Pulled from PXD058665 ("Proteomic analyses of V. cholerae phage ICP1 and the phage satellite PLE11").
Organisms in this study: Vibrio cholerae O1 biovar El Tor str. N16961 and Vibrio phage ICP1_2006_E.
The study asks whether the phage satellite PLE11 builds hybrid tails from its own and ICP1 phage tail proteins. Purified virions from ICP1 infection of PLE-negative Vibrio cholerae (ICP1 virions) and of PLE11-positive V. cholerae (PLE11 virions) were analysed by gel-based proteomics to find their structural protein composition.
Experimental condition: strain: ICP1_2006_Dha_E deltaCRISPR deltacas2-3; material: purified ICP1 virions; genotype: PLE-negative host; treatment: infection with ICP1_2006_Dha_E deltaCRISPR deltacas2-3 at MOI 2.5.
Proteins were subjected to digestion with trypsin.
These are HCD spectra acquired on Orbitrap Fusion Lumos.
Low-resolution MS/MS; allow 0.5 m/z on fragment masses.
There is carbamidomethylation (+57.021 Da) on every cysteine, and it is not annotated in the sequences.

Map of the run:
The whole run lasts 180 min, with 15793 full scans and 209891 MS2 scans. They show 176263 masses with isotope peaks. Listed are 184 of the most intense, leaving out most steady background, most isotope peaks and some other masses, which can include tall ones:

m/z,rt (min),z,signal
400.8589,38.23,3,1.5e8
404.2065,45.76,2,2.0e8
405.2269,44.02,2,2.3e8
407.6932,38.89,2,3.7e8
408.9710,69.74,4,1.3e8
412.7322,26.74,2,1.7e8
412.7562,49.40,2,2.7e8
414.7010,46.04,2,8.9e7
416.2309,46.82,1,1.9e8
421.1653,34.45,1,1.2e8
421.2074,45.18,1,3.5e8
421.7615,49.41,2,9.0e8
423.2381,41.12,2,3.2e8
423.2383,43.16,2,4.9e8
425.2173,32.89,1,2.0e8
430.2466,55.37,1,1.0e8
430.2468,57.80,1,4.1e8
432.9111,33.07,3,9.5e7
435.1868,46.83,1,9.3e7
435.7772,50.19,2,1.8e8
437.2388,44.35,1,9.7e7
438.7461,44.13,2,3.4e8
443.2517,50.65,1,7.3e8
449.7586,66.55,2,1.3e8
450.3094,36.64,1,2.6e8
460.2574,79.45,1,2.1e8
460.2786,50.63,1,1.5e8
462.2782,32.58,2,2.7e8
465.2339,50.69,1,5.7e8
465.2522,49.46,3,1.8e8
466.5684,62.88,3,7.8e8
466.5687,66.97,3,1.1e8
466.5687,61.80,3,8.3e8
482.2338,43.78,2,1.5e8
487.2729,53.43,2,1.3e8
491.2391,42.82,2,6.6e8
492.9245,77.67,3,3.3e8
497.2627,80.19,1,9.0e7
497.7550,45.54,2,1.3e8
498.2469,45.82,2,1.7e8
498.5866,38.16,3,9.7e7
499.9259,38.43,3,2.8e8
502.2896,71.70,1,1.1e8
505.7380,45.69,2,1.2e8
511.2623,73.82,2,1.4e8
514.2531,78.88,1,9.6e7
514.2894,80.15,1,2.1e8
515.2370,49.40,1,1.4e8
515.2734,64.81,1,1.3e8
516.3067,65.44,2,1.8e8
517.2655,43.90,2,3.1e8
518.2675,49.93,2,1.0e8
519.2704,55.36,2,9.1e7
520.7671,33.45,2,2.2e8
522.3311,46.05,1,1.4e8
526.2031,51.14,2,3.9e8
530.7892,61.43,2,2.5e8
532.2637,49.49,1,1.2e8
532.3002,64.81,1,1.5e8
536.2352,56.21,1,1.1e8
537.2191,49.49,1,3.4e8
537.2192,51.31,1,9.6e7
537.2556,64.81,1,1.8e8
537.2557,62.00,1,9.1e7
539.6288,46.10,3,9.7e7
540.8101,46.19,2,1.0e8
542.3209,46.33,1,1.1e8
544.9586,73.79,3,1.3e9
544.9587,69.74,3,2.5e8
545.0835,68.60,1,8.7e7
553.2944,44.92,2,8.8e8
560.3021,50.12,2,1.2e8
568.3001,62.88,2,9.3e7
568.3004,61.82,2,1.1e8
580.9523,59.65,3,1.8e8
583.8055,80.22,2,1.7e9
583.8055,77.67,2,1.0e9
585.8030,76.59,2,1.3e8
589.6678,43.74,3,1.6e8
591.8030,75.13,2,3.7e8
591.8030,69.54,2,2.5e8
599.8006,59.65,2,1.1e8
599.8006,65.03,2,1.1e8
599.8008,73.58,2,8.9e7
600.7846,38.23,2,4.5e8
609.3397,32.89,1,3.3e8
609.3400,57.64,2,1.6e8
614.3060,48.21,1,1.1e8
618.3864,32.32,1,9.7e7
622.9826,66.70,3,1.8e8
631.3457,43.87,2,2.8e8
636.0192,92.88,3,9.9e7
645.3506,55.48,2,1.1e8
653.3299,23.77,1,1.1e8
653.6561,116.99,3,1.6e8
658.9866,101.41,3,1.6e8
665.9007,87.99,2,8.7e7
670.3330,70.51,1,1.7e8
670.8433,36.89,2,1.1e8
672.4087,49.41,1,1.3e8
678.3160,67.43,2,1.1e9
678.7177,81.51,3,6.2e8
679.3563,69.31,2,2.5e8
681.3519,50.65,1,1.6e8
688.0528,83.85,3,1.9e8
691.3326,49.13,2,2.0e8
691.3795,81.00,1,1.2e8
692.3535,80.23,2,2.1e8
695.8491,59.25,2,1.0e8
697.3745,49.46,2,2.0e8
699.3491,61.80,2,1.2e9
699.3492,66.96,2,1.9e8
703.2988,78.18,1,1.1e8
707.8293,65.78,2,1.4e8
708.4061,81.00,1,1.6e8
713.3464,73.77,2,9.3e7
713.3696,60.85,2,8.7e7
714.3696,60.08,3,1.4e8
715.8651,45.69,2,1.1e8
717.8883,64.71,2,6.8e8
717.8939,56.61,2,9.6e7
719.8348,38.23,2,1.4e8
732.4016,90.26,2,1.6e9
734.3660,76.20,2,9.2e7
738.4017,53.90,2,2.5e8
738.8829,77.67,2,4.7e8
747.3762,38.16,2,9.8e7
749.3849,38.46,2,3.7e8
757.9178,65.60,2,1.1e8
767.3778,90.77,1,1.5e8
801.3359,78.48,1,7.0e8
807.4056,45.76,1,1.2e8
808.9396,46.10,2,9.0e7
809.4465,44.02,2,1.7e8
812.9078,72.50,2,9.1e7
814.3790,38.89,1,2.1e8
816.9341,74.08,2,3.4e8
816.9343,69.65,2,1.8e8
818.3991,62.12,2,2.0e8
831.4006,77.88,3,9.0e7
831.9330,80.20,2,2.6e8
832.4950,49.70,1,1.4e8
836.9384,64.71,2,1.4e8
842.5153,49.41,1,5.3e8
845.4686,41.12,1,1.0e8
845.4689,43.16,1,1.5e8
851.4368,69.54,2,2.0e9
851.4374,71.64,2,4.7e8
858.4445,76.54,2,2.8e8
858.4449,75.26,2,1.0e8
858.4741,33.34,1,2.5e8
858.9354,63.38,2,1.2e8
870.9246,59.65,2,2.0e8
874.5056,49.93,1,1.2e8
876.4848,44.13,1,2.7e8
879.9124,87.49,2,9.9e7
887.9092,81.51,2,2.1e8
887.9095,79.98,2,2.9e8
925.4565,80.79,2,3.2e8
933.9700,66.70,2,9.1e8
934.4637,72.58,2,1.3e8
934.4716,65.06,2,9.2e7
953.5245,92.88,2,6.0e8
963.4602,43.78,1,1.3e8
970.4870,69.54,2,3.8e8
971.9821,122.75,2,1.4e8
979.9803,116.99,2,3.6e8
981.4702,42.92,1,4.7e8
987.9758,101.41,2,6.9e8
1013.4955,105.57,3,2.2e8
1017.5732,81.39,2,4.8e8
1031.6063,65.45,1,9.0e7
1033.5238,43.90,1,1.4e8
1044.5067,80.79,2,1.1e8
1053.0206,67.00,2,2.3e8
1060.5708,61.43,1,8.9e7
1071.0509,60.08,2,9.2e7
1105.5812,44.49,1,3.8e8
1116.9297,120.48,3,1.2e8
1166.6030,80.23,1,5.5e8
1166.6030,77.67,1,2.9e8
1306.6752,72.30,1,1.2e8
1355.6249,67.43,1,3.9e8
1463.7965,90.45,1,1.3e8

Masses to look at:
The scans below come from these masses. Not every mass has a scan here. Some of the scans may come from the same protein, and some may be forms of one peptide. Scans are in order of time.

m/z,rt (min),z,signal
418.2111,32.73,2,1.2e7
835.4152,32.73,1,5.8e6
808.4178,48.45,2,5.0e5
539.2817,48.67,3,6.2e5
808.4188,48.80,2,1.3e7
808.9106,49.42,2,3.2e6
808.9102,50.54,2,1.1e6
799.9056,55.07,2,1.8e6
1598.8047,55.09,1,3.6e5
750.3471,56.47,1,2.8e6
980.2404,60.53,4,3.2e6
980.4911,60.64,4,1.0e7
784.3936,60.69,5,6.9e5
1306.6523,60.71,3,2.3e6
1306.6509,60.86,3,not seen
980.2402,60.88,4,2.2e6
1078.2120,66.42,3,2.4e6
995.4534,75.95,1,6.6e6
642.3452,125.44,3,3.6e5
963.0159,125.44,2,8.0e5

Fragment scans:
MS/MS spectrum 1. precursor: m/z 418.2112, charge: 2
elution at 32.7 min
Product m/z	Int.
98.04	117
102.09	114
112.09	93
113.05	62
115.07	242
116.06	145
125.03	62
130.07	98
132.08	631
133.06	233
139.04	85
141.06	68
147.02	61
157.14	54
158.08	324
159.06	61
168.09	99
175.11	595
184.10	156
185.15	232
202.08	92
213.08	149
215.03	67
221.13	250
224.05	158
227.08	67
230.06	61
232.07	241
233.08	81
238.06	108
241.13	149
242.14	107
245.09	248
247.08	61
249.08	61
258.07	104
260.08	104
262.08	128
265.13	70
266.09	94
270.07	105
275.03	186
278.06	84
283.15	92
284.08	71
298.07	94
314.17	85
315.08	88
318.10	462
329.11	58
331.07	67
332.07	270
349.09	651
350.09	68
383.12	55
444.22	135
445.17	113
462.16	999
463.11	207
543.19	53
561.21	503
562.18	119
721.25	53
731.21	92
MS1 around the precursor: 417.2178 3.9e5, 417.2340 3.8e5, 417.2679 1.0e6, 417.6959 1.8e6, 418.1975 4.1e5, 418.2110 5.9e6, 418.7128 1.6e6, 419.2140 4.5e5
Assignments:
- 175.11: y1 +R
- 262.08: y2 +S
- 349.09: y3 +S
- 462.16: y4 +I
- 561.21: y5 +V
- 721.25: y6 +C
- 275.03: b2 +NC
- 245.09: y2-NH3
- 331.07: y3-H2O
- 332.07: y3-NH3
- 444.22: y4-H2O
- 543.19: y5-H2O
- 258.07: b2-NH3
- 247.08: a2
- 350.09: y3+i
- 463.11: y4+i
- 562.18: y5+i
Putative peptide: NCVISSR
How sure: 99%
Source protein: Uncharacterized protein ORF78 (ORF78, F1D1A0, Vibrio phage ICP1)

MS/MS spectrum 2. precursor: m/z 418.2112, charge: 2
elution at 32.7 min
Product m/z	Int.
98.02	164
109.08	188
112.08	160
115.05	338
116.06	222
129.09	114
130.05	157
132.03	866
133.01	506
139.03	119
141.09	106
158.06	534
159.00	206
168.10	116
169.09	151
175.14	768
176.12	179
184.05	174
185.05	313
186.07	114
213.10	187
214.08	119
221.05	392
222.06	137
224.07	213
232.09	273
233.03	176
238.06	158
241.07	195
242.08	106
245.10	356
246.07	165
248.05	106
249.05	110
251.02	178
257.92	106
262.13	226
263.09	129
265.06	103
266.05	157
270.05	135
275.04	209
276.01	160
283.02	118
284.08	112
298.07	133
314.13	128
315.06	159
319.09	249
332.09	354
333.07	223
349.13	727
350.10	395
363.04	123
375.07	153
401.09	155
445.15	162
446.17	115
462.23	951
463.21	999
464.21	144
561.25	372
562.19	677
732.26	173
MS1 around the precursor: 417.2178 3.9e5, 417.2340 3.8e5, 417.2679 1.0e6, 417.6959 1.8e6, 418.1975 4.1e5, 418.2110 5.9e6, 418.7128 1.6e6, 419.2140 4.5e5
The same precursor as scan 1 and at about the same time. Recurring here: scan 1's b2, y1, y2, y3, y4 and y5.
Assignments:
- 175.14: y1 +R
- 262.13: y2 +S
- 349.13: y3 +S
- 462.23: y4 +I
- 561.25: y5 +V
- 275.04: b2 +NC
- 158.06: y1-NH3
- 245.10: y2-NH3
- 257.92: b2-NH3
Putative peptide: NCVISSR
How sure: 99%
Source protein: Uncharacterized protein ORF78 (ORF78, F1D1A0, Vibrio phage ICP1)

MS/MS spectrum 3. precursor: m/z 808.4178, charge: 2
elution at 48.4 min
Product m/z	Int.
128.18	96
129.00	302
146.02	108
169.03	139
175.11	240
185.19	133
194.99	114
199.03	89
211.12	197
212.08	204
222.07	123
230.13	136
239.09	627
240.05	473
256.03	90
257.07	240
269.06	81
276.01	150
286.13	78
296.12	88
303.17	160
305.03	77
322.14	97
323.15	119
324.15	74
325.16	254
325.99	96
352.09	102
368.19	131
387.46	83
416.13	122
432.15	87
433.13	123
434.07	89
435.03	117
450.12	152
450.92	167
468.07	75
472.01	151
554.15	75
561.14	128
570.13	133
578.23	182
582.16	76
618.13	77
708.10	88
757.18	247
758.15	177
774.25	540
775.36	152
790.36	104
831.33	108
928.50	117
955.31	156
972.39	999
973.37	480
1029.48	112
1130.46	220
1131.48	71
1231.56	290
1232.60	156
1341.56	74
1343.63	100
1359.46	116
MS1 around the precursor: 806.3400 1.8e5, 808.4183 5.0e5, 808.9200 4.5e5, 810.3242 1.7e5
Assignments:
- 175.11: y1 +R
- 303.17: y2 +Q
- 450.12: y3 +F
- 578.23: y4 +Q
- 774.25: y6 +PV
- 972.39: y8 +PT
- 1130.46: y10 +GT
- 1231.56: y11 +T
- 1359.46: y12 +Q
- 257.07: b2 +QQ
- 286.13: y2-NH3
- 432.15: y3-H2O
- 433.13: y3-NH3
- 561.14: y4-NH3
- 1341.56: y12-H2O
- 239.09: b2-H2O
- 368.19: b3-NH3
- 468.07: b4-H2O
- 775.36: y6+i
- 973.37: y8+i
- 1131.48: y10+i
- 1232.60: y11+i
Putative peptide: QQQTGTPTPVQFQR
How sure: 98%
Source protein: Uncharacterized protein ORF78 (ORF78, F1D1A0, Vibrio phage ICP1)

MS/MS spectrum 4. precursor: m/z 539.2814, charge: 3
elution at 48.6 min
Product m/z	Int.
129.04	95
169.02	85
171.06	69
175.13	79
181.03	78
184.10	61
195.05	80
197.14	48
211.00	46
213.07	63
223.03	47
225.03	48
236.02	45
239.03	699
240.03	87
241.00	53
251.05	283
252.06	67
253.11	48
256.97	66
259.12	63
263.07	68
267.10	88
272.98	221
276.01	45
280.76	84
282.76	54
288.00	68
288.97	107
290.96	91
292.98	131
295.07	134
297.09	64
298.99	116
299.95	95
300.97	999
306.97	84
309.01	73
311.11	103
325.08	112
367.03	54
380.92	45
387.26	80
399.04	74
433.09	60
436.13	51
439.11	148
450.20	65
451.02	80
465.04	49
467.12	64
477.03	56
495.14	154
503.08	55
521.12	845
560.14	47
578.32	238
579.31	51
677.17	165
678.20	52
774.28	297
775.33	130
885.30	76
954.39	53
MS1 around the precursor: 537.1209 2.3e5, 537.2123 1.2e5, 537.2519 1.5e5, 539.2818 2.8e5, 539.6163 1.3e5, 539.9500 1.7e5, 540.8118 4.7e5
Same neutral mass as scan 3, in a different charge state and at about the same time. Shared peaks include that scan's b2, y1, y3, y4 and y6.
Assignments:
- 175.13: y1 +R
- 450.20: y3 +FQ
- 578.32: y4 +Q
- 677.17: y5 +V
- 774.28: y6 +P
- 256.97: b2 +QQ
- 433.09: y3-NH3
- 560.14: y4-H2O
- 239.03: b2-H2O
- 367.03: b3-H2O
- 579.31: y4+i
- 678.20: y5+i
- 775.33: y6+i
Putative peptide: QQQTGTPTPVQFQR
How sure: 90%
Source protein: Uncharacterized protein ORF78 (ORF78, F1D1A0, Vibrio phage ICP1)

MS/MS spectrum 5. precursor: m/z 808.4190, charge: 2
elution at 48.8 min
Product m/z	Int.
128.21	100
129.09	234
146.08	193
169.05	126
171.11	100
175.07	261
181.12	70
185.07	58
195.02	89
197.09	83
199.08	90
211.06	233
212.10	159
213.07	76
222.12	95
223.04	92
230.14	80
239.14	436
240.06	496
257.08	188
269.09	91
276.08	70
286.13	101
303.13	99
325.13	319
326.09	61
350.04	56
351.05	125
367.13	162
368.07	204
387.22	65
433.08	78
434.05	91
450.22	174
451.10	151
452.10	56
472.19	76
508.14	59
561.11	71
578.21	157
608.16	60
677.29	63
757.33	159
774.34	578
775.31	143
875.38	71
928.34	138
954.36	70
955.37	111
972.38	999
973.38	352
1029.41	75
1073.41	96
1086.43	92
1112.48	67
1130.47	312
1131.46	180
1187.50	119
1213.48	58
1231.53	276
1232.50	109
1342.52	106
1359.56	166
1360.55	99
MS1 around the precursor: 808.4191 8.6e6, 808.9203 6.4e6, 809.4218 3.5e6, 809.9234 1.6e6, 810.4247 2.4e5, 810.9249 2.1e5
The same neutral mass as scan 4, in a different charge state and at about the same time. The peaks in common include scan 4's b2, y1, y3, y4, y5 and y6.
Assignments:
- 175.07: y1 +R
- 303.13: y2 +Q
- 450.22: y3 +F
- 578.21: y4 +Q
- 677.29: y5 +V
- 774.34: y6 +P
- 875.38: y7 +T
- 972.38: y8 +P
- 1073.41: y9 +T
- 1130.47: y10 +G
- 1231.53: y11 +T
- 1359.56: y12 +Q
- 257.08: b2 +QQ
- 286.13: y2-NH3
- 433.08: y3-NH3
- 561.11: y4-NH3
- 757.33: y6-NH3
- 954.36: y8-H2O
- 955.37: y8-NH3
- 1112.48: y10-H2O
- 1213.48: y11-H2O
- 1342.52: y12-NH3
- 239.14: b2-H2O
- 240.06: b2-NH3
- 367.13: b3-H2O
- 368.07: b3-NH3
- 775.31: y6+i
- 973.38: y8+i
- 1131.46: y10+i
- 1232.50: y11+i
- 1360.55: y12+i
Putative peptide: QQQTGTPTPVQFQR
How sure: 99%
Source protein: Uncharacterized protein ORF78 (ORF78, F1D1A0, Vibrio phage ICP1)

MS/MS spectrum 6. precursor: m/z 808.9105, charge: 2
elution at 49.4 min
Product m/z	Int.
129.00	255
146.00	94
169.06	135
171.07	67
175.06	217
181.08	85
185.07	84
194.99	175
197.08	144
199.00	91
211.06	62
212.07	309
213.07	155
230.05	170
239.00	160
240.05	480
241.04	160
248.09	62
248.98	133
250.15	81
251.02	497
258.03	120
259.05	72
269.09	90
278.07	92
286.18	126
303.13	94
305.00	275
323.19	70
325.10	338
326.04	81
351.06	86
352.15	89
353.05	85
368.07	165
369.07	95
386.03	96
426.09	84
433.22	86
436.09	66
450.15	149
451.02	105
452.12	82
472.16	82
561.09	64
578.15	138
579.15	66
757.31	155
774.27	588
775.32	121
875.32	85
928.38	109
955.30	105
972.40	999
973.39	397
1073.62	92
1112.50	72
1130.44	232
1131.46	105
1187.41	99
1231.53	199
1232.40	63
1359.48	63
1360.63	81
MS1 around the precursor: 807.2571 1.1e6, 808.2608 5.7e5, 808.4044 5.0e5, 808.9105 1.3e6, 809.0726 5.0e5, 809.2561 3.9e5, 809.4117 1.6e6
Compared with scan 5, this peptide measures about 0.98 Da heavier. The peaks in common include that scan's y3, y4, y6, y7, y8, y10, y11 and y12.
Assignments:
- 175.06: y1 +R
- 303.13: y2 +Q
- 450.15: y3 +F
- 578.15: y4 +Q
- 774.27: y6 +PV
- 875.32: y7 +T
- 972.40: y8 +P
- 1130.44: y10 +GT
- 1231.53: y11 +T
- 1359.48: y12 +Q
- 258.03: b2 +Q(+0.98)Q
- 386.03: b3 +Q
- 561.09: y4-NH3
- 757.31: y6-NH3
- 1112.50: y10-H2O
- 240.05: b2-H2O
- 368.07: b3-H2O
- 230.05: a2
- 579.15: y4+i
- 775.32: y6+i
- 973.39: y8+i
- 1131.46: y10+i
- 1232.40: y11+i
Putative peptide: Q(+0.98)QQTGTPTPVQFQR
How sure: 60%
Other candidates: QQ(+0.98)QTGTPTPVQFQR - 30%; QQQ(+0.98)TGTPTPVQFQR - 5%
The site of the modification is ambiguous.
Source protein: Uncharacterized protein ORF78 (ORF78, F1D1A0, Vibrio phage ICP1)

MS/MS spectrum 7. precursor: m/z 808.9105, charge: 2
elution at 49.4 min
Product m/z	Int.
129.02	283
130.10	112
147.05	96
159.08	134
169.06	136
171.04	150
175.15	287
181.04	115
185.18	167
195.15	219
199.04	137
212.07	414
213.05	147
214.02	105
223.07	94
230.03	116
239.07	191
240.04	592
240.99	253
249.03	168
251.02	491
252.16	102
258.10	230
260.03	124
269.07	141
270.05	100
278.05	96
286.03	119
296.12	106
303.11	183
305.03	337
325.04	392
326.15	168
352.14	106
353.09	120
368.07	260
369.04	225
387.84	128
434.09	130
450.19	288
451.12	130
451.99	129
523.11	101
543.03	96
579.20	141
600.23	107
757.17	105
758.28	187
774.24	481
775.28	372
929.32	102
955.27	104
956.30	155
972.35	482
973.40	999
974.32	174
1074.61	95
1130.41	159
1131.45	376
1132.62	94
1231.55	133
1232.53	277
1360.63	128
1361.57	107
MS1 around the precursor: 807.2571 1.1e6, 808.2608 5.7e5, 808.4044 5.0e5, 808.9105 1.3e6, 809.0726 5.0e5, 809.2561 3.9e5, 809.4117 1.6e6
Relative to scan 5, this peptide measures about 0.98 Da heavier. Recurring here: scan 5's y1, y2 and y3.
Assignments:
- 175.15: y1 +R
- 303.11: y2 +Q
- 450.19: y3 +F
- 579.20: y4 +Q(+0.98)
- 973.40: y8
- 1074.61: y9 +T
- 1131.45: y10 +G
- 1232.53: y11 +T
- 1360.63: y12 +Q
- 543.03: b5
- 286.03: y2-NH3
- 758.28: y6-NH3
- 239.07: b2-H2O
- 240.04: b2-NH3
- 368.07: b3-NH3
- 974.32: y8+i
- 1132.62: y10+i
- 1361.57: y12+i
Putative peptide: QQQTGTPTPVQ(+0.98)FQR
How sure: 80%
Other candidates: QQQTGTPTPVQFQ(+0.98)R - 10%
The site of the modification is ambiguous.
Source protein: Uncharacterized protein ORF78 (ORF78, F1D1A0, Vibrio phage ICP1)

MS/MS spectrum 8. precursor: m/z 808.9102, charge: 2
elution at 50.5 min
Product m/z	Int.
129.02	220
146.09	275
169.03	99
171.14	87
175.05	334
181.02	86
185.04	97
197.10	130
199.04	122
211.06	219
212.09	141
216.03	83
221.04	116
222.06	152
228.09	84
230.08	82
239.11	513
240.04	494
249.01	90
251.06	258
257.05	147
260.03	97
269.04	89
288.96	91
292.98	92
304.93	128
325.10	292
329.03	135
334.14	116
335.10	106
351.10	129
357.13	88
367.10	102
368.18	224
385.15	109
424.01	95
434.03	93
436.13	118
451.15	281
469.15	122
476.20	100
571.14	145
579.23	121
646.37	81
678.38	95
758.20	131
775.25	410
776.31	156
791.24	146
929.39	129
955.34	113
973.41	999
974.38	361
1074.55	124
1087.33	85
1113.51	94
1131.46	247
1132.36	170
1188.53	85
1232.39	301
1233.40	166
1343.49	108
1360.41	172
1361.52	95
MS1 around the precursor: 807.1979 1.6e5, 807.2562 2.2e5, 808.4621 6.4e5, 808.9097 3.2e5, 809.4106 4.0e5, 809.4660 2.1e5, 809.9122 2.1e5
Assignments:
- 175.05: y1 +R
- 451.15: y3 +FQ(+0.98)
- 579.23: y4 +Q
- 678.38: y5 +V
- 775.25: y6 +P
- 973.41: y8 +PT
- 1074.55: y9 +T
- 1131.46: y10 +G
- 1232.39: y11 +T
- 257.05: b2 +QQ
- 385.15: b3 +Q
- 1113.51: y10-H2O
- 239.11: b2-H2O
- 367.10: b3-H2O
- 469.15: b4-NH3
- 357.13: a3
- 776.31: y6+i
- 974.38: y8+i
- 1132.36: y10+i
- 1233.40: y11+i
Putative peptide: QQQTGTPTPVQFQ(+0.98)R
How sure: 95%
Source protein: Uncharacterized protein ORF78 (ORF78, F1D1A0, Vibrio phage ICP1)

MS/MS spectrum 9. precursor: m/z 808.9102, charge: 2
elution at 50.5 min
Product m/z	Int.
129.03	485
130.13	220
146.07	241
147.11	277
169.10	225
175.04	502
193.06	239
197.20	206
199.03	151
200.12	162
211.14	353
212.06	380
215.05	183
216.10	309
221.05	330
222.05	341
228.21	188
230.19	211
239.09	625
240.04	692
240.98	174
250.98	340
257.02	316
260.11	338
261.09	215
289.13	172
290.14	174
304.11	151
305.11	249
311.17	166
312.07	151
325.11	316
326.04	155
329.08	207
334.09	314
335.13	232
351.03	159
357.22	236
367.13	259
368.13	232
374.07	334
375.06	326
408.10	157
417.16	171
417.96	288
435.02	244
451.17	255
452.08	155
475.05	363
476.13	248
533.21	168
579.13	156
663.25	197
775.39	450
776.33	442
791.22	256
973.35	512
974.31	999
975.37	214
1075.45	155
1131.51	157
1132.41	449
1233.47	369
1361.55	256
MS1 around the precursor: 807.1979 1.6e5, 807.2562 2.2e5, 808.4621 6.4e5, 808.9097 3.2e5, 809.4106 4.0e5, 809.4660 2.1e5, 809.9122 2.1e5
The same precursor as scan 8 and at about the same time. The peaks in common include that scan's b2, y1, y3, y4, y6, y8 and y10.
Assignments:
- 175.04: y1 +R
- 304.11: y2 +Q(+0.98)
- 451.17: y3 +F
- 579.13: y4 +Q
- 775.39: y6 +PV
- 973.35: y8 +PT
- 1131.51: y10 +GT
- 257.02: b2 +QQ
- 239.09: b2-H2O
- 240.04: b2-NH3
- 367.13: b3-H2O
- 357.22: a3
Putative peptide: QQQTGTPTPVQFQ(+0.98)R
How sure: 98%
Source protein: Uncharacterized protein ORF78 (ORF78, F1D1A0, Vibrio phage ICP1)

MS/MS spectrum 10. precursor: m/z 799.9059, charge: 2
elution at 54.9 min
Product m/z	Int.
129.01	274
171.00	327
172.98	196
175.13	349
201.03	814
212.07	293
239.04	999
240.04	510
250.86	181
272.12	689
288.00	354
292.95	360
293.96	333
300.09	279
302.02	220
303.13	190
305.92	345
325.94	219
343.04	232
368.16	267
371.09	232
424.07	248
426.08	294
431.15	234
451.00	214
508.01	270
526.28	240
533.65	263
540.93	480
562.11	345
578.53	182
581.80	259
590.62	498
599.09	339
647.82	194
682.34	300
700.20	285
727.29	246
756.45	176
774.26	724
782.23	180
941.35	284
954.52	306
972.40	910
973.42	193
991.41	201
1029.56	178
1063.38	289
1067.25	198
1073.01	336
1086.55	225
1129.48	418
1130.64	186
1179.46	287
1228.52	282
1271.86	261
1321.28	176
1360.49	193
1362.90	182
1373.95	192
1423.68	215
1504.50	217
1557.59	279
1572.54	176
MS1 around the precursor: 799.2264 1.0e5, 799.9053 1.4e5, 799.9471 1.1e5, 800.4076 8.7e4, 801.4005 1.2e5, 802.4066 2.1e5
Against scan 3, the neutral mass is about 17.02 Da lighter. Recurring here: that scan's y1, y6 and y8.
Assignments:
- 175.13: y1 +R
- 774.26: y6
- 972.40: y8 +PT
- 368.16: b3 +(-17.03)-QQQ
- 526.28: b5 +TG
- 756.45: y6-H2O
- 451.00: b4-H2O
- 508.01: b5-H2O
- 212.07: a2
- 973.42: y8+i
Putative peptide: (-17.03)-QQQTGTPTPVQFQR
How sure: 99%
Source protein: Uncharacterized protein ORF78 (ORF78, F1D1A0, Vibrio phage ICP1)

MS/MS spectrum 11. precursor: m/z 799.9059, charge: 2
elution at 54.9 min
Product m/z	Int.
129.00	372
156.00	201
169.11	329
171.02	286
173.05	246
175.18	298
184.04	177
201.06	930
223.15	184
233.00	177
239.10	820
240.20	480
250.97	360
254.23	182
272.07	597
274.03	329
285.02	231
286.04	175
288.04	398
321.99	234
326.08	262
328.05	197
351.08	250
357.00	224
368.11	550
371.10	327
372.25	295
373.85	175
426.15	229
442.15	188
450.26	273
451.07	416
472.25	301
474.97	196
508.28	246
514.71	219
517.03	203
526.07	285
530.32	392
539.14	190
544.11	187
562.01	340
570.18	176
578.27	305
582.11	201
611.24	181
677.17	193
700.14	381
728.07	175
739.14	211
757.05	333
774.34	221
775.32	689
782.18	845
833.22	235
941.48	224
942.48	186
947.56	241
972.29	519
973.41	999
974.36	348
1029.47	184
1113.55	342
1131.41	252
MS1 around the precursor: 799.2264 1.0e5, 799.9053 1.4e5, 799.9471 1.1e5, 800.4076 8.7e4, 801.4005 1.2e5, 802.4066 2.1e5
Same precursor as scan 10 and at about the same time. Recurring here: scan 10's b3, b5, y1, y6 and y8.
Assignments:
- 175.18: y1 +R
- 450.26: y3 +FQ
- 578.27: y4 +Q
- 677.17: y5 +V
- 774.34: y6 +P
- 972.29: y8 +PT
- 368.11: b3 +(-17.03)-QQQ
- 526.07: b5 +TG
- 285.02: y2-H2O
- 223.15: b2-NH3
- 351.08: b3-NH3
- 451.07: b4-H2O
- 508.28: b5-H2O
- 1131.41: b11-H2O
Putative peptide: (-17.03)-QQQTGTPTPVQFQR
How sure: 99%
Source protein: Uncharacterized protein ORF78 (ORF78, F1D1A0, Vibrio phage ICP1)

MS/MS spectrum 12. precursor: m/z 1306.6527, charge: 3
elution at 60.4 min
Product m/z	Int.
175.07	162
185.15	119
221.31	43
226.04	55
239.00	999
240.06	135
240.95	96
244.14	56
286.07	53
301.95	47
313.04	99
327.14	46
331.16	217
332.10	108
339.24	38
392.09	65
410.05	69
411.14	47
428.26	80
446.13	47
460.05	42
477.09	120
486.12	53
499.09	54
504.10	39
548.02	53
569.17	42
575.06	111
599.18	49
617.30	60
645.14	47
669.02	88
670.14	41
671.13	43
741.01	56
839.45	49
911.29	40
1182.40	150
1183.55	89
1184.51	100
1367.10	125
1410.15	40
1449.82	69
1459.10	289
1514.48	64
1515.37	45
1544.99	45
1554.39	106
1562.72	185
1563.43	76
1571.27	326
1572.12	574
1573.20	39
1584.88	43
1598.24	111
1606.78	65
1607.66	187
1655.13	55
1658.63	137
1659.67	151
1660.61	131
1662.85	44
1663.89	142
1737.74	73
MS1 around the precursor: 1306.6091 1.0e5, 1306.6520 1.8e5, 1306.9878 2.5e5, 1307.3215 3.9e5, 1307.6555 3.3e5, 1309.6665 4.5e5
Assignments:
- 175.07: y1 +R
- 331.16: y2 +R
- 575.06: y4 +ED
- 669.02: y12^2
- 741.01: y14^2 +GS
- 1367.10: y27^2
- 1410.15: y28^2 +S
- 1459.10: y29^2 +P
- 1571.27: y31^2 +PQ
- 1606.78: y32^2 +A
- 244.14: b3 +AAT
- 1607.66: b34^2
- 313.04: y2-H2O
- 1658.63: y16-H2O
- 1449.82: y29-H2O^2
- 226.04: b3-H2O
- 327.14: b4-H2O
- 1737.74: b18-NH3
- 428.26: b5-H2O or y3-H2O
- 1598.24: y32-NH3^2 or y32-H2O^2
- 1659.67: y16-H2O+i
Putative peptide: AATTTFLAPQPSPQASGQISGETPVGSGGTSTTKEEDRR
How sure: 90%
Source protein: Uncharacterized protein ORF78 (ORF78, F1D1A0, Vibrio phage ICP1)

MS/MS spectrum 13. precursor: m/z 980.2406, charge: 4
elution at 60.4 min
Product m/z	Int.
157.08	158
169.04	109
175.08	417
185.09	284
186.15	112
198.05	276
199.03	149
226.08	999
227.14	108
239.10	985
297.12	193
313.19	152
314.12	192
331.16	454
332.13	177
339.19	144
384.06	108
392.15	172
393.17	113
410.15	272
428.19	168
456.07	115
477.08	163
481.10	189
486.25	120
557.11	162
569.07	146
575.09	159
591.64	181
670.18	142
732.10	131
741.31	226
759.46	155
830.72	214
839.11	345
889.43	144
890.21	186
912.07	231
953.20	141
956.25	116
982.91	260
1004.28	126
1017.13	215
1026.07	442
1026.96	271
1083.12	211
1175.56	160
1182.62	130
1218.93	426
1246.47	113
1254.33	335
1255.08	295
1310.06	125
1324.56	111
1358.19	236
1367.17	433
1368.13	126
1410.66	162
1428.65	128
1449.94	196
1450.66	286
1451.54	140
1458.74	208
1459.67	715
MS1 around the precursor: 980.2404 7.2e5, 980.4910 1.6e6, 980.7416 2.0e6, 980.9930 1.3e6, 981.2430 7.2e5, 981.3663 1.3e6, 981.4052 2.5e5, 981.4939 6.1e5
Same neutral mass as scan 12, in a different charge state and at about the same time. Recurring here: that scan's y1, y2 and y29^2.
Assignments:
- 175.08: y1 +R
- 331.16: y2 +R
- 839.11: y16^2
- 889.43: y17^2 +T
- 982.91: y19^2 +GE
- 1026.07: y20^2 +S
- 1175.56: y23^2 +GQI
- 1218.93: y24^2 +S
- 1254.33: y25^2 +A
- 1410.66: y28^2 +SPQ
- 1458.74: y29^2 +P
- 157.08: y1-H2O
- 313.19: y2-H2O
- 314.12: y2-NH3
- 226.08: b3-H2O
- 759.46: b8-H2O
- 428.19: b5-H2O or y3-H2O
Putative peptide: AATTTFLAPQPSPQASGQISGETPVGSGGTSTTKEEDRR
How sure: 90%
Source protein: Uncharacterized protein ORF78 (ORF78, F1D1A0, Vibrio phage ICP1)

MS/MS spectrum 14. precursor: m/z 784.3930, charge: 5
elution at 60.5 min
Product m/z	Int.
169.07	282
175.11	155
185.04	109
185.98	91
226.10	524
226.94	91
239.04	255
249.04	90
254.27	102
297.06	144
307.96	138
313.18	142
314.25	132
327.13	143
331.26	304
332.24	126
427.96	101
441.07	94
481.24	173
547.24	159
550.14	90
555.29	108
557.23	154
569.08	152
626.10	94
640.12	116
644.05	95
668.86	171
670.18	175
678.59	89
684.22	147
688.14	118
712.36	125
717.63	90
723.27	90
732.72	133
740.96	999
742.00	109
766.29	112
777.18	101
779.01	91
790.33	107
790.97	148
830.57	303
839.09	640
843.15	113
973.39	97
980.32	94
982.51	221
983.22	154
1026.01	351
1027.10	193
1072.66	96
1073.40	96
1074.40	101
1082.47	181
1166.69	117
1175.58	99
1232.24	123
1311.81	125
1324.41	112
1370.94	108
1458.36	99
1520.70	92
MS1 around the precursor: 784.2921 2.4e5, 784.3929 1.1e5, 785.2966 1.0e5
Same neutral mass as scan 13, at another charge and at about the same time. The peaks in common include that scan's y1, y2, y16^2, y19^2 and y20^2.
Assignments:
- 175.11: y1 +R
- 331.26: y2 +R
- 668.86: y12^2
- 712.36: y13^2 +S
- 740.96: y14^2 +G
- 839.09: y16^2 +PV
- 982.51: y19^2 +GET
- 1026.01: y20^2 +S
- 313.18: y2-H2O
- 557.23: y4-H2O
- 830.57: y25-H2O^3
- 226.10: b3-H2O
- 327.13: b4-H2O
- 1082.47: y21^2 or b11-NH3
Putative peptide: AATTTFLAPQPSPQASGQISGETPVGSGGTSTTKEEDRR
How sure: 90%
Source protein: Uncharacterized protein ORF78 (ORF78, F1D1A0, Vibrio phage ICP1)

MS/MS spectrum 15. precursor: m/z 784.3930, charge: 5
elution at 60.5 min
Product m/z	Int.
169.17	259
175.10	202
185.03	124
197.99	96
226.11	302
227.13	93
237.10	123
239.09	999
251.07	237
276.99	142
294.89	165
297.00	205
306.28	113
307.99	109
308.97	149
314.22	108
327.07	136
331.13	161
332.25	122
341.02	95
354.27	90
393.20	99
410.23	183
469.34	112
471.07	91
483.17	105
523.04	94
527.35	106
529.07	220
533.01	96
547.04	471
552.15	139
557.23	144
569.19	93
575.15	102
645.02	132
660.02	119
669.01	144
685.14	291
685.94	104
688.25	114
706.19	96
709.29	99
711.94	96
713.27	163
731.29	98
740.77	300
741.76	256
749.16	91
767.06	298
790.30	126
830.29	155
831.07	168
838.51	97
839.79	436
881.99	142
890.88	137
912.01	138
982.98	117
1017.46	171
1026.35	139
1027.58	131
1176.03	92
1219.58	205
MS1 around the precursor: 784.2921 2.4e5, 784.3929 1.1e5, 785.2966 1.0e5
The same precursor as scan 14 and at about the same time. The peaks in common include that scan's y1, y2, y12^2, y14^2 and y20^2.
Assignments:
- 175.10: y1 +R
- 331.13: y2 +R
- 575.15: y4 +ED
- 669.01: y12^2
- 740.77: y14^2 +GS
- 1026.35: y20^2
- 1219.58: b25^2
- 314.22: y2-NH3
- 557.23: y4-H2O
- 226.11: b3-H2O
Putative peptide: AATTTFLAPQPSPQASGQISGETPVGSGGTSTTKEEDRR
How sure: 90%
Source protein: Uncharacterized protein ORF78 (ORF78, F1D1A0, Vibrio phage ICP1)

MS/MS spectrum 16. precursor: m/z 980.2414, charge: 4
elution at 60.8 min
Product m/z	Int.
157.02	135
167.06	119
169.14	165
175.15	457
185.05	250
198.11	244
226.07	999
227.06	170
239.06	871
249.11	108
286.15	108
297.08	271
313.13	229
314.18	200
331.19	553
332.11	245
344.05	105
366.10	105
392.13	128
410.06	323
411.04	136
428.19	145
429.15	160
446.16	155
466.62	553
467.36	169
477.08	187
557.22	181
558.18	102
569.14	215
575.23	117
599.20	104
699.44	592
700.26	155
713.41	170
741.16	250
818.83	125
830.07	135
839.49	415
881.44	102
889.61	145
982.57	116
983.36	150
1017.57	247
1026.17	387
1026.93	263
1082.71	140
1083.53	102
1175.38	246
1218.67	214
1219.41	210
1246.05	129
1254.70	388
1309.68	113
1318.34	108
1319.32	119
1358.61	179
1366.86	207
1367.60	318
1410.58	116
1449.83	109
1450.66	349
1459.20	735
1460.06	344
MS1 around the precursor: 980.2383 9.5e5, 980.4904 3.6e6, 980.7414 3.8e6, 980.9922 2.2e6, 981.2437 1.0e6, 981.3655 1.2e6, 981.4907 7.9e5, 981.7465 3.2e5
Same neutral mass as scan 12, at another charge and at about the same time. The peaks in common include that scan's y1, y2, y4, y27^2, y28^2 and y29^2.
Assignments:
- 175.15: y1 +R
- 331.19: y2 +R
- 575.23: y4 +ED
- 467.36: y7^2 +TKE
- 889.61: y17^2
- 982.57: y19^2 +GE
- 1026.17: y20^2 +S
- 1082.71: y21^2 +I
- 1175.38: y23^2 +GQ
- 1218.67: y24^2 +S
- 1318.34: y26^2 +QA
- 1366.86: y27^2 +P
- 1410.58: y28^2 +S
- 1459.20: y29^2 +P
- 157.02: y1-H2O
- 313.13: y2-H2O
- 557.22: y4-H2O
- 1449.83: y29-H2O^2
- 226.07: b3-H2O
- 428.19: b5-H2O or y3-H2O
- 446.16: y3 or b5
Putative peptide: AATTTFLAPQPSPQASGQISGETPVGSGGTSTTKEEDRR
How sure: 90%
Source protein: Uncharacterized protein ORF78 (ORF78, F1D1A0, Vibrio phage ICP1)

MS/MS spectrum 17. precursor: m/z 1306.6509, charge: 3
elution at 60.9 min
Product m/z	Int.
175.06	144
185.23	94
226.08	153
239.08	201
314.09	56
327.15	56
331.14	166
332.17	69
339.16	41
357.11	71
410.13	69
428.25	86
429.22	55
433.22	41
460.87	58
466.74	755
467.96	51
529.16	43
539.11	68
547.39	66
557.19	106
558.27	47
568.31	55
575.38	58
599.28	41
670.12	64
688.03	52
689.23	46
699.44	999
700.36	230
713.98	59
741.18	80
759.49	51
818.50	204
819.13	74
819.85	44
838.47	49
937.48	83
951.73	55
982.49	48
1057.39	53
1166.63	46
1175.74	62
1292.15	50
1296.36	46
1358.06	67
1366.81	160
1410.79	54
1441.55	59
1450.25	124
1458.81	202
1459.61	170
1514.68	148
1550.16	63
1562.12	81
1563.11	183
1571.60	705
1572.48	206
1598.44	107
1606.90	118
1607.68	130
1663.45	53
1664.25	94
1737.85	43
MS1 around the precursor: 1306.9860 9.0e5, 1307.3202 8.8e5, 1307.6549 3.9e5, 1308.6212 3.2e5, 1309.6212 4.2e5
The same neutral mass as scan 14, at another charge and at about the same time. Recurring here: that scan's y1, y2 and y19^2.
Assignments:
- 175.06: y1 +R
- 331.14: y2 +R
- 982.49: y19^2
- 1366.81: y27^2
- 1458.81: y29^2 +PS
- 1571.60: y31^2 +PQ
- 1606.90: y32^2 +A
- 1607.68: b34^2
- 557.19: y4-H2O
- 226.08: b3-H2O
- 327.15: b4-H2O
- 759.49: b8-H2O
- 1737.85: b18-NH3
- 428.25: b5-H2O or y3-H2O
Putative peptide: AATTTFLAPQPSPQASGQISGETPVGSGGTSTTKEEDRR
How sure: 90%
Source protein: Uncharacterized protein ORF78 (ORF78, F1D1A0, Vibrio phage ICP1)

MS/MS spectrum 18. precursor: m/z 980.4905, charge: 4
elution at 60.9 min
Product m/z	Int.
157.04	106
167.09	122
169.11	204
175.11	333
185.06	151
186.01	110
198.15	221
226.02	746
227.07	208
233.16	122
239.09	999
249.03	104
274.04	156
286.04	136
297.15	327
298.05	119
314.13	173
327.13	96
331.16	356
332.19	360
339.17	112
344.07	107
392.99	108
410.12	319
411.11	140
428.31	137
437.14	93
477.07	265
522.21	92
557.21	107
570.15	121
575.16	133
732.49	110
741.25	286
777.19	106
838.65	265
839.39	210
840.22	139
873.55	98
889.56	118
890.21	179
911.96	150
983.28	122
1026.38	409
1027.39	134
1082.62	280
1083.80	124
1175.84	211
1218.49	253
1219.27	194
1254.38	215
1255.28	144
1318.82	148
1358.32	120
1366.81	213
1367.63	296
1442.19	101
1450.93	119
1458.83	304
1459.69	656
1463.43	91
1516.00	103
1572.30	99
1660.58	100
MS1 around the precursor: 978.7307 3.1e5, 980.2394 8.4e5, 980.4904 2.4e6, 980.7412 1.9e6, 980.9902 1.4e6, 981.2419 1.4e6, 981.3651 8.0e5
Assignments:
- 175.11: y1 +R
- 331.16: y2 +R
- 575.16: y4 +ED
- 889.56: y17^2
- 1026.38: y20^2 +SGE
- 1218.49: y24^2
- 1254.38: y25^2 +A
- 1366.81: y27^2 +PQ
- 1458.83: y29^2 +PS
- 297.15: b6^2
- 157.04: y1-H2O
- 314.13: y2-NH3
- 557.21: y4-H2O
- 226.02: b3-H2O
- 327.13: b4-H2O
- 428.31: b5-H2O or y3-H2O
- 1082.62: y21^2 or b11-NH3
Putative peptide: AATTTFLAPQPSPQASGQISGETPVGSGGTSTTKEEDRR via the M+1 peak
How sure: 25%
Other candidates: AATTTFLAPQPSPQASGQISGETPVGSGGTSTTKEEDR(+0.98)R - 10%
Either deamidation, or the instrument picked a heavier isotope.
Source protein: Uncharacterized protein ORF78 (ORF78, F1D1A0, Vibrio phage ICP1), if the peptide is right

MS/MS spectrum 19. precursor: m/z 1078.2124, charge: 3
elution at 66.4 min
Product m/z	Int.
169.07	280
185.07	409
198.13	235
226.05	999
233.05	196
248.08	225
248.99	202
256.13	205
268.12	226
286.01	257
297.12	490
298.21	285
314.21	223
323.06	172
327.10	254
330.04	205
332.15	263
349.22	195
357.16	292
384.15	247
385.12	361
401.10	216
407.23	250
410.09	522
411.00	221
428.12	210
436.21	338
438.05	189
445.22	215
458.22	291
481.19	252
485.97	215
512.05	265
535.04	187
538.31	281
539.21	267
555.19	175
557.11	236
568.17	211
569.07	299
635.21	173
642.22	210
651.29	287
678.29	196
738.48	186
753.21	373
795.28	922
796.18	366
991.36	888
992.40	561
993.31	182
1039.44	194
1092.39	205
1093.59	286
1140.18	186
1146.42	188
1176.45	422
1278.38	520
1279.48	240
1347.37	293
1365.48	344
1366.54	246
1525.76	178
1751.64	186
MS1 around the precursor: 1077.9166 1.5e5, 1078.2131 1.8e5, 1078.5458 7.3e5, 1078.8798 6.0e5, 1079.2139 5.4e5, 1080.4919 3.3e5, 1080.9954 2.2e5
Assignments:
- 248.08: y2 +TK
- 349.22: y3 +T
- 436.21: y4 +S
- 651.29: y7 +GGT
- 738.48: y8 +S
- 795.28: y9 +G
- 991.36: y11 +PV
- 1092.39: y12 +T
- 1278.38: y14 +GE
- 1365.48: y15 +S
- 297.12: b6^2
- 332.15: y3-NH3
- 226.05: b3-H2O
- 327.10: b4-H2O
- 428.12: b5-H2O
- 678.29: a7
- 796.18: y9+i
- 992.40: y11+i
- 1279.48: y14+i
- 1366.54: y15+i
Putative peptide: AATTTFLAPQPSPQASGQISGETPVGSGGTSTTK
How sure: 90%
Source protein: Uncharacterized protein ORF78 (ORF78, F1D1A0, Vibrio phage ICP1)

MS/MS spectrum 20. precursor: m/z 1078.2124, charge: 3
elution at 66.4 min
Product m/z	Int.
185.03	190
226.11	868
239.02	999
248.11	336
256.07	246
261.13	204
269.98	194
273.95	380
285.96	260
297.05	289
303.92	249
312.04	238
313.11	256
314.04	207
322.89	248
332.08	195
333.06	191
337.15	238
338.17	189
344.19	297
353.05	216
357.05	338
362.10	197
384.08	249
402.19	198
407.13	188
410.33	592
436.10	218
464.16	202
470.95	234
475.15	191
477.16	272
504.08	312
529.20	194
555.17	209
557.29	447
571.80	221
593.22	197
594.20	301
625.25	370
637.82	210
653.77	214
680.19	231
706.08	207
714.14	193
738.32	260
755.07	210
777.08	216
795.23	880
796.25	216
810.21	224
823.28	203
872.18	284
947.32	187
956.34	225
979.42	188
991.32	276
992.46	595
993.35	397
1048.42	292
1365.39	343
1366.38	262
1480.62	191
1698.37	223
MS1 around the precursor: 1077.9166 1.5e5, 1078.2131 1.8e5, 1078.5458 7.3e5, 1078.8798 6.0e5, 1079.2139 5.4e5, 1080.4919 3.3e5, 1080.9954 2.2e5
The same precursor as scan 19 and at about the same time. Shared peaks include scan 19's y2, y4, y8, y9, y11 and y15.
Assignments:
- 248.11: y2 +TK
- 436.10: y4 +ST
- 594.20: y6 +GT
- 738.32: y8 +SG
- 795.23: y9 +G
- 991.32: y11 +PV
- 1365.39: y15
- 593.22: b6
- 332.08: y3-NH3
- 823.28: y18-H2O^2
- 226.11: b3-H2O
- 796.25: y9+i
- 1366.38: y15+i
Putative peptide: AATTTFLAPQPSPQASGQISGETPVGSGGTSTTK
How sure: 90%
Source protein: Uncharacterized protein ORF78 (ORF78, F1D1A0, Vibrio phage ICP1)

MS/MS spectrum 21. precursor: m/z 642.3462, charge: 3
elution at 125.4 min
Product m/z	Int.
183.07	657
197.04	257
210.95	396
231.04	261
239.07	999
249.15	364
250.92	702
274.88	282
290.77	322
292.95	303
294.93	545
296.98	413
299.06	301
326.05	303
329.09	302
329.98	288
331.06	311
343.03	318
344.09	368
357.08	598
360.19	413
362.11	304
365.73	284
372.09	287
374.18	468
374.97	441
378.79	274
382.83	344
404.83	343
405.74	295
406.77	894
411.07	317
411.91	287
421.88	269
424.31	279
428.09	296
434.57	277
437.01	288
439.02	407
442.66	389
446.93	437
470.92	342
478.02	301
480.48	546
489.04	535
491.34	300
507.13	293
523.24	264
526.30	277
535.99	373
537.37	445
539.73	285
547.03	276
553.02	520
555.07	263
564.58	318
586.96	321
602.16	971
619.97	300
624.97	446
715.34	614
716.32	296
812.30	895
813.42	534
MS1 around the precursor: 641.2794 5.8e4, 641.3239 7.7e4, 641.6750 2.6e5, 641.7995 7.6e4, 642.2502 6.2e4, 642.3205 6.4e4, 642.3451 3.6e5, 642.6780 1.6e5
Assignments:
- 374.18: y3 +NIK
- 489.04: y4 +D
- 602.16: y5 +L
- 715.34: y6 +L
- 812.30: y7 +P
- 480.48: y8^2 +F
- 362.11: b3 +FTL
- 434.57: b8^2
- 231.04: b2-H2O
- 716.32: y6+i
- 813.42: y7+i
Putative peptide: FTLM(+15.99)VDSGVFPLLDNIK
How sure: 99%
Source protein: Uncharacterized protein ORF78 (ORF78, F1D1A0, Vibrio phage ICP1)

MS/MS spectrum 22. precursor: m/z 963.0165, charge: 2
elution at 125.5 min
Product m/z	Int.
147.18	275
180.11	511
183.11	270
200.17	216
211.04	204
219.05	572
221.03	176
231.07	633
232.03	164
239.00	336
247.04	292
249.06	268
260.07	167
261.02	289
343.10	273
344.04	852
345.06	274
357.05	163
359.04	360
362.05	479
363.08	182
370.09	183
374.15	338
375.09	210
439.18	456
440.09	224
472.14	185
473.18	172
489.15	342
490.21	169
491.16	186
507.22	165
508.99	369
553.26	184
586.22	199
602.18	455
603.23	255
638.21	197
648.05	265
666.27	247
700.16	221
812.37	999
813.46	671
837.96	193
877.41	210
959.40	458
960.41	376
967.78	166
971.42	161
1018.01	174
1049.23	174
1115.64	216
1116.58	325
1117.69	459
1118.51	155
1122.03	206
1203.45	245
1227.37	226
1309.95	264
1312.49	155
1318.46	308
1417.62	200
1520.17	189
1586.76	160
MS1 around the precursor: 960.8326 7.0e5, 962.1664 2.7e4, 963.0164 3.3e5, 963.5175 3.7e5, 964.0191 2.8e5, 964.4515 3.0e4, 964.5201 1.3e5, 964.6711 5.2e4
The same neutral mass as scan 21, in a different charge state and at about the same time. Recurring here: scan 21's b3, y3, y4, y5 and y7.
Assignments:
- 147.18: y1 +K
- 260.07: y2 +I
- 374.15: y3 +N
- 489.15: y4 +D
- 602.18: y5 +L
- 812.37: y7 +PL
- 959.40: y8 +F
- 1115.64: y10 +GV
- 249.06: b2 +FT
- 362.05: b3 +L
- 508.99: b4 +M(+15.99)
- 357.05: y3-NH3
- 472.14: y4-NH3
- 231.07: b2-H2O
- 344.04: b3-H2O
- 491.16: b4-H2O
- 221.03: a2
- 813.46: y7+i
Putative peptide: FTLM(+15.99)VDSGVFPLLDNIK
How sure: 99%
Source protein: Uncharacterized protein ORF78 (ORF78, F1D1A0, Vibrio phage ICP1)

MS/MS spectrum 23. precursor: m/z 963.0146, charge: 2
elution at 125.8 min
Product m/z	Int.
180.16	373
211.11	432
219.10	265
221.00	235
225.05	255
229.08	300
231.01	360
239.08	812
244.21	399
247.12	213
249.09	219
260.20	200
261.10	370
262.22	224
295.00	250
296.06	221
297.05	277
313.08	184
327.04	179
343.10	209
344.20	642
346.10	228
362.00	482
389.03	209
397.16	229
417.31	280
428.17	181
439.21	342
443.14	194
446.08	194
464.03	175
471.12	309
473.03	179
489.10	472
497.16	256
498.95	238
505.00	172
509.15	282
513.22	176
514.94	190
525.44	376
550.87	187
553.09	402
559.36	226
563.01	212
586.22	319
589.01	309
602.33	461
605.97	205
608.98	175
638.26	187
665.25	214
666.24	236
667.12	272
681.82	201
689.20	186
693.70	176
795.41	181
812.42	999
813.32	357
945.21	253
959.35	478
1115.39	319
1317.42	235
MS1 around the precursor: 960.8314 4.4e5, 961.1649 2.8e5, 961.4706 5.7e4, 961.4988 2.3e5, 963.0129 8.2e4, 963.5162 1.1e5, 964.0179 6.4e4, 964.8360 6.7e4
The same neutral mass as scan 21, in a different charge state and at about the same time. Shared peaks include scan 21's b3, y4, y5 and y7.
Assignments:
- 260.20: y2 +IK
- 489.10: y4 +DN
- 602.33: y5 +L
- 812.42: y7 +PL
- 959.35: y8 +F
- 1115.39: y10 +GV
- 1317.42: y12 +DS
- 249.09: b2 +FT
- 362.00: b3 +L
- 509.15: b4 +M(+15.99)
- 795.41: y7-NH3
- 231.01: b2-H2O
- 221.00: a2
- 813.32: y7+i
Putative peptide: FTLM(+15.99)VDSGVFPLLDNIK
How sure: 99%
Source protein: Uncharacterized protein ORF78 (ORF78, F1D1A0, Vibrio phage ICP1)

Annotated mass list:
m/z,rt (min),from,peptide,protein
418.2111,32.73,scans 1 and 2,NCVISSR,ORF78
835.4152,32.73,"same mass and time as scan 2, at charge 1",NCVISSR,ORF78
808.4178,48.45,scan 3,QQQTGTPTPVQFQR,ORF78
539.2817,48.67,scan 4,QQQTGTPTPVQFQR,ORF78
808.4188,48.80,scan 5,QQQTGTPTPVQFQR,ORF78
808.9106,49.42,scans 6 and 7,QQQTGTPTPVQ(+0.98)FQR (site uncertain),ORF78
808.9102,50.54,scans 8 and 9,QQQTGTPTPVQFQ(+0.98)R,ORF78
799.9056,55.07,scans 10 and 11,(-17.03)-QQQTGTPTPVQFQR,ORF78
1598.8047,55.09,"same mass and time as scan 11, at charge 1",(-17.03)-QQQTGTPTPVQFQR,ORF78
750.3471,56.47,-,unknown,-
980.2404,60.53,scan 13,AATTTFLAPQPSPQASGQISGETPVGSGGTSTTKEEDRR,ORF78
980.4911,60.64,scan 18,AATTTFLAPQPSPQASGQISGETPVGSGGTSTTKEEDRR via the M+1 peak (only a guess),"ORF78, if the peptide is right"
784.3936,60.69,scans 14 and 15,AATTTFLAPQPSPQASGQISGETPVGSGGTSTTKEEDRR,ORF78
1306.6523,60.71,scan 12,AATTTFLAPQPSPQASGQISGETPVGSGGTSTTKEEDRR,ORF78
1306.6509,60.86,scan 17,AATTTFLAPQPSPQASGQISGETPVGSGGTSTTKEEDRR,ORF78
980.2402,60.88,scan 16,AATTTFLAPQPSPQASGQISGETPVGSGGTSTTKEEDRR,ORF78
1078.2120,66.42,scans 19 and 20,AATTTFLAPQPSPQASGQISGETPVGSGGTSTTK,ORF78
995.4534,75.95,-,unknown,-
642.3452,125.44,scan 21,FTLM(+15.99)VDSGVFPLLDNIK,ORF78
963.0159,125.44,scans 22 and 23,FTLM(+15.99)VDSGVFPLLDNIK,ORF78

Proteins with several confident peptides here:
- Scans 1, 2, 3, 4, 5, 6, 7, 8, 9, 10, 11, 12, 13, 14, 15, 16, 17, 19, 20, 21, 22 and 23: 5 peptides of Uncharacterized protein ORF78 (ORF78, F1D1A0, Vibrio phage ICP1). These scans cover residues 66-79, 91-114 and 139-177 of its 204 residues. Scan 18 may belong here too.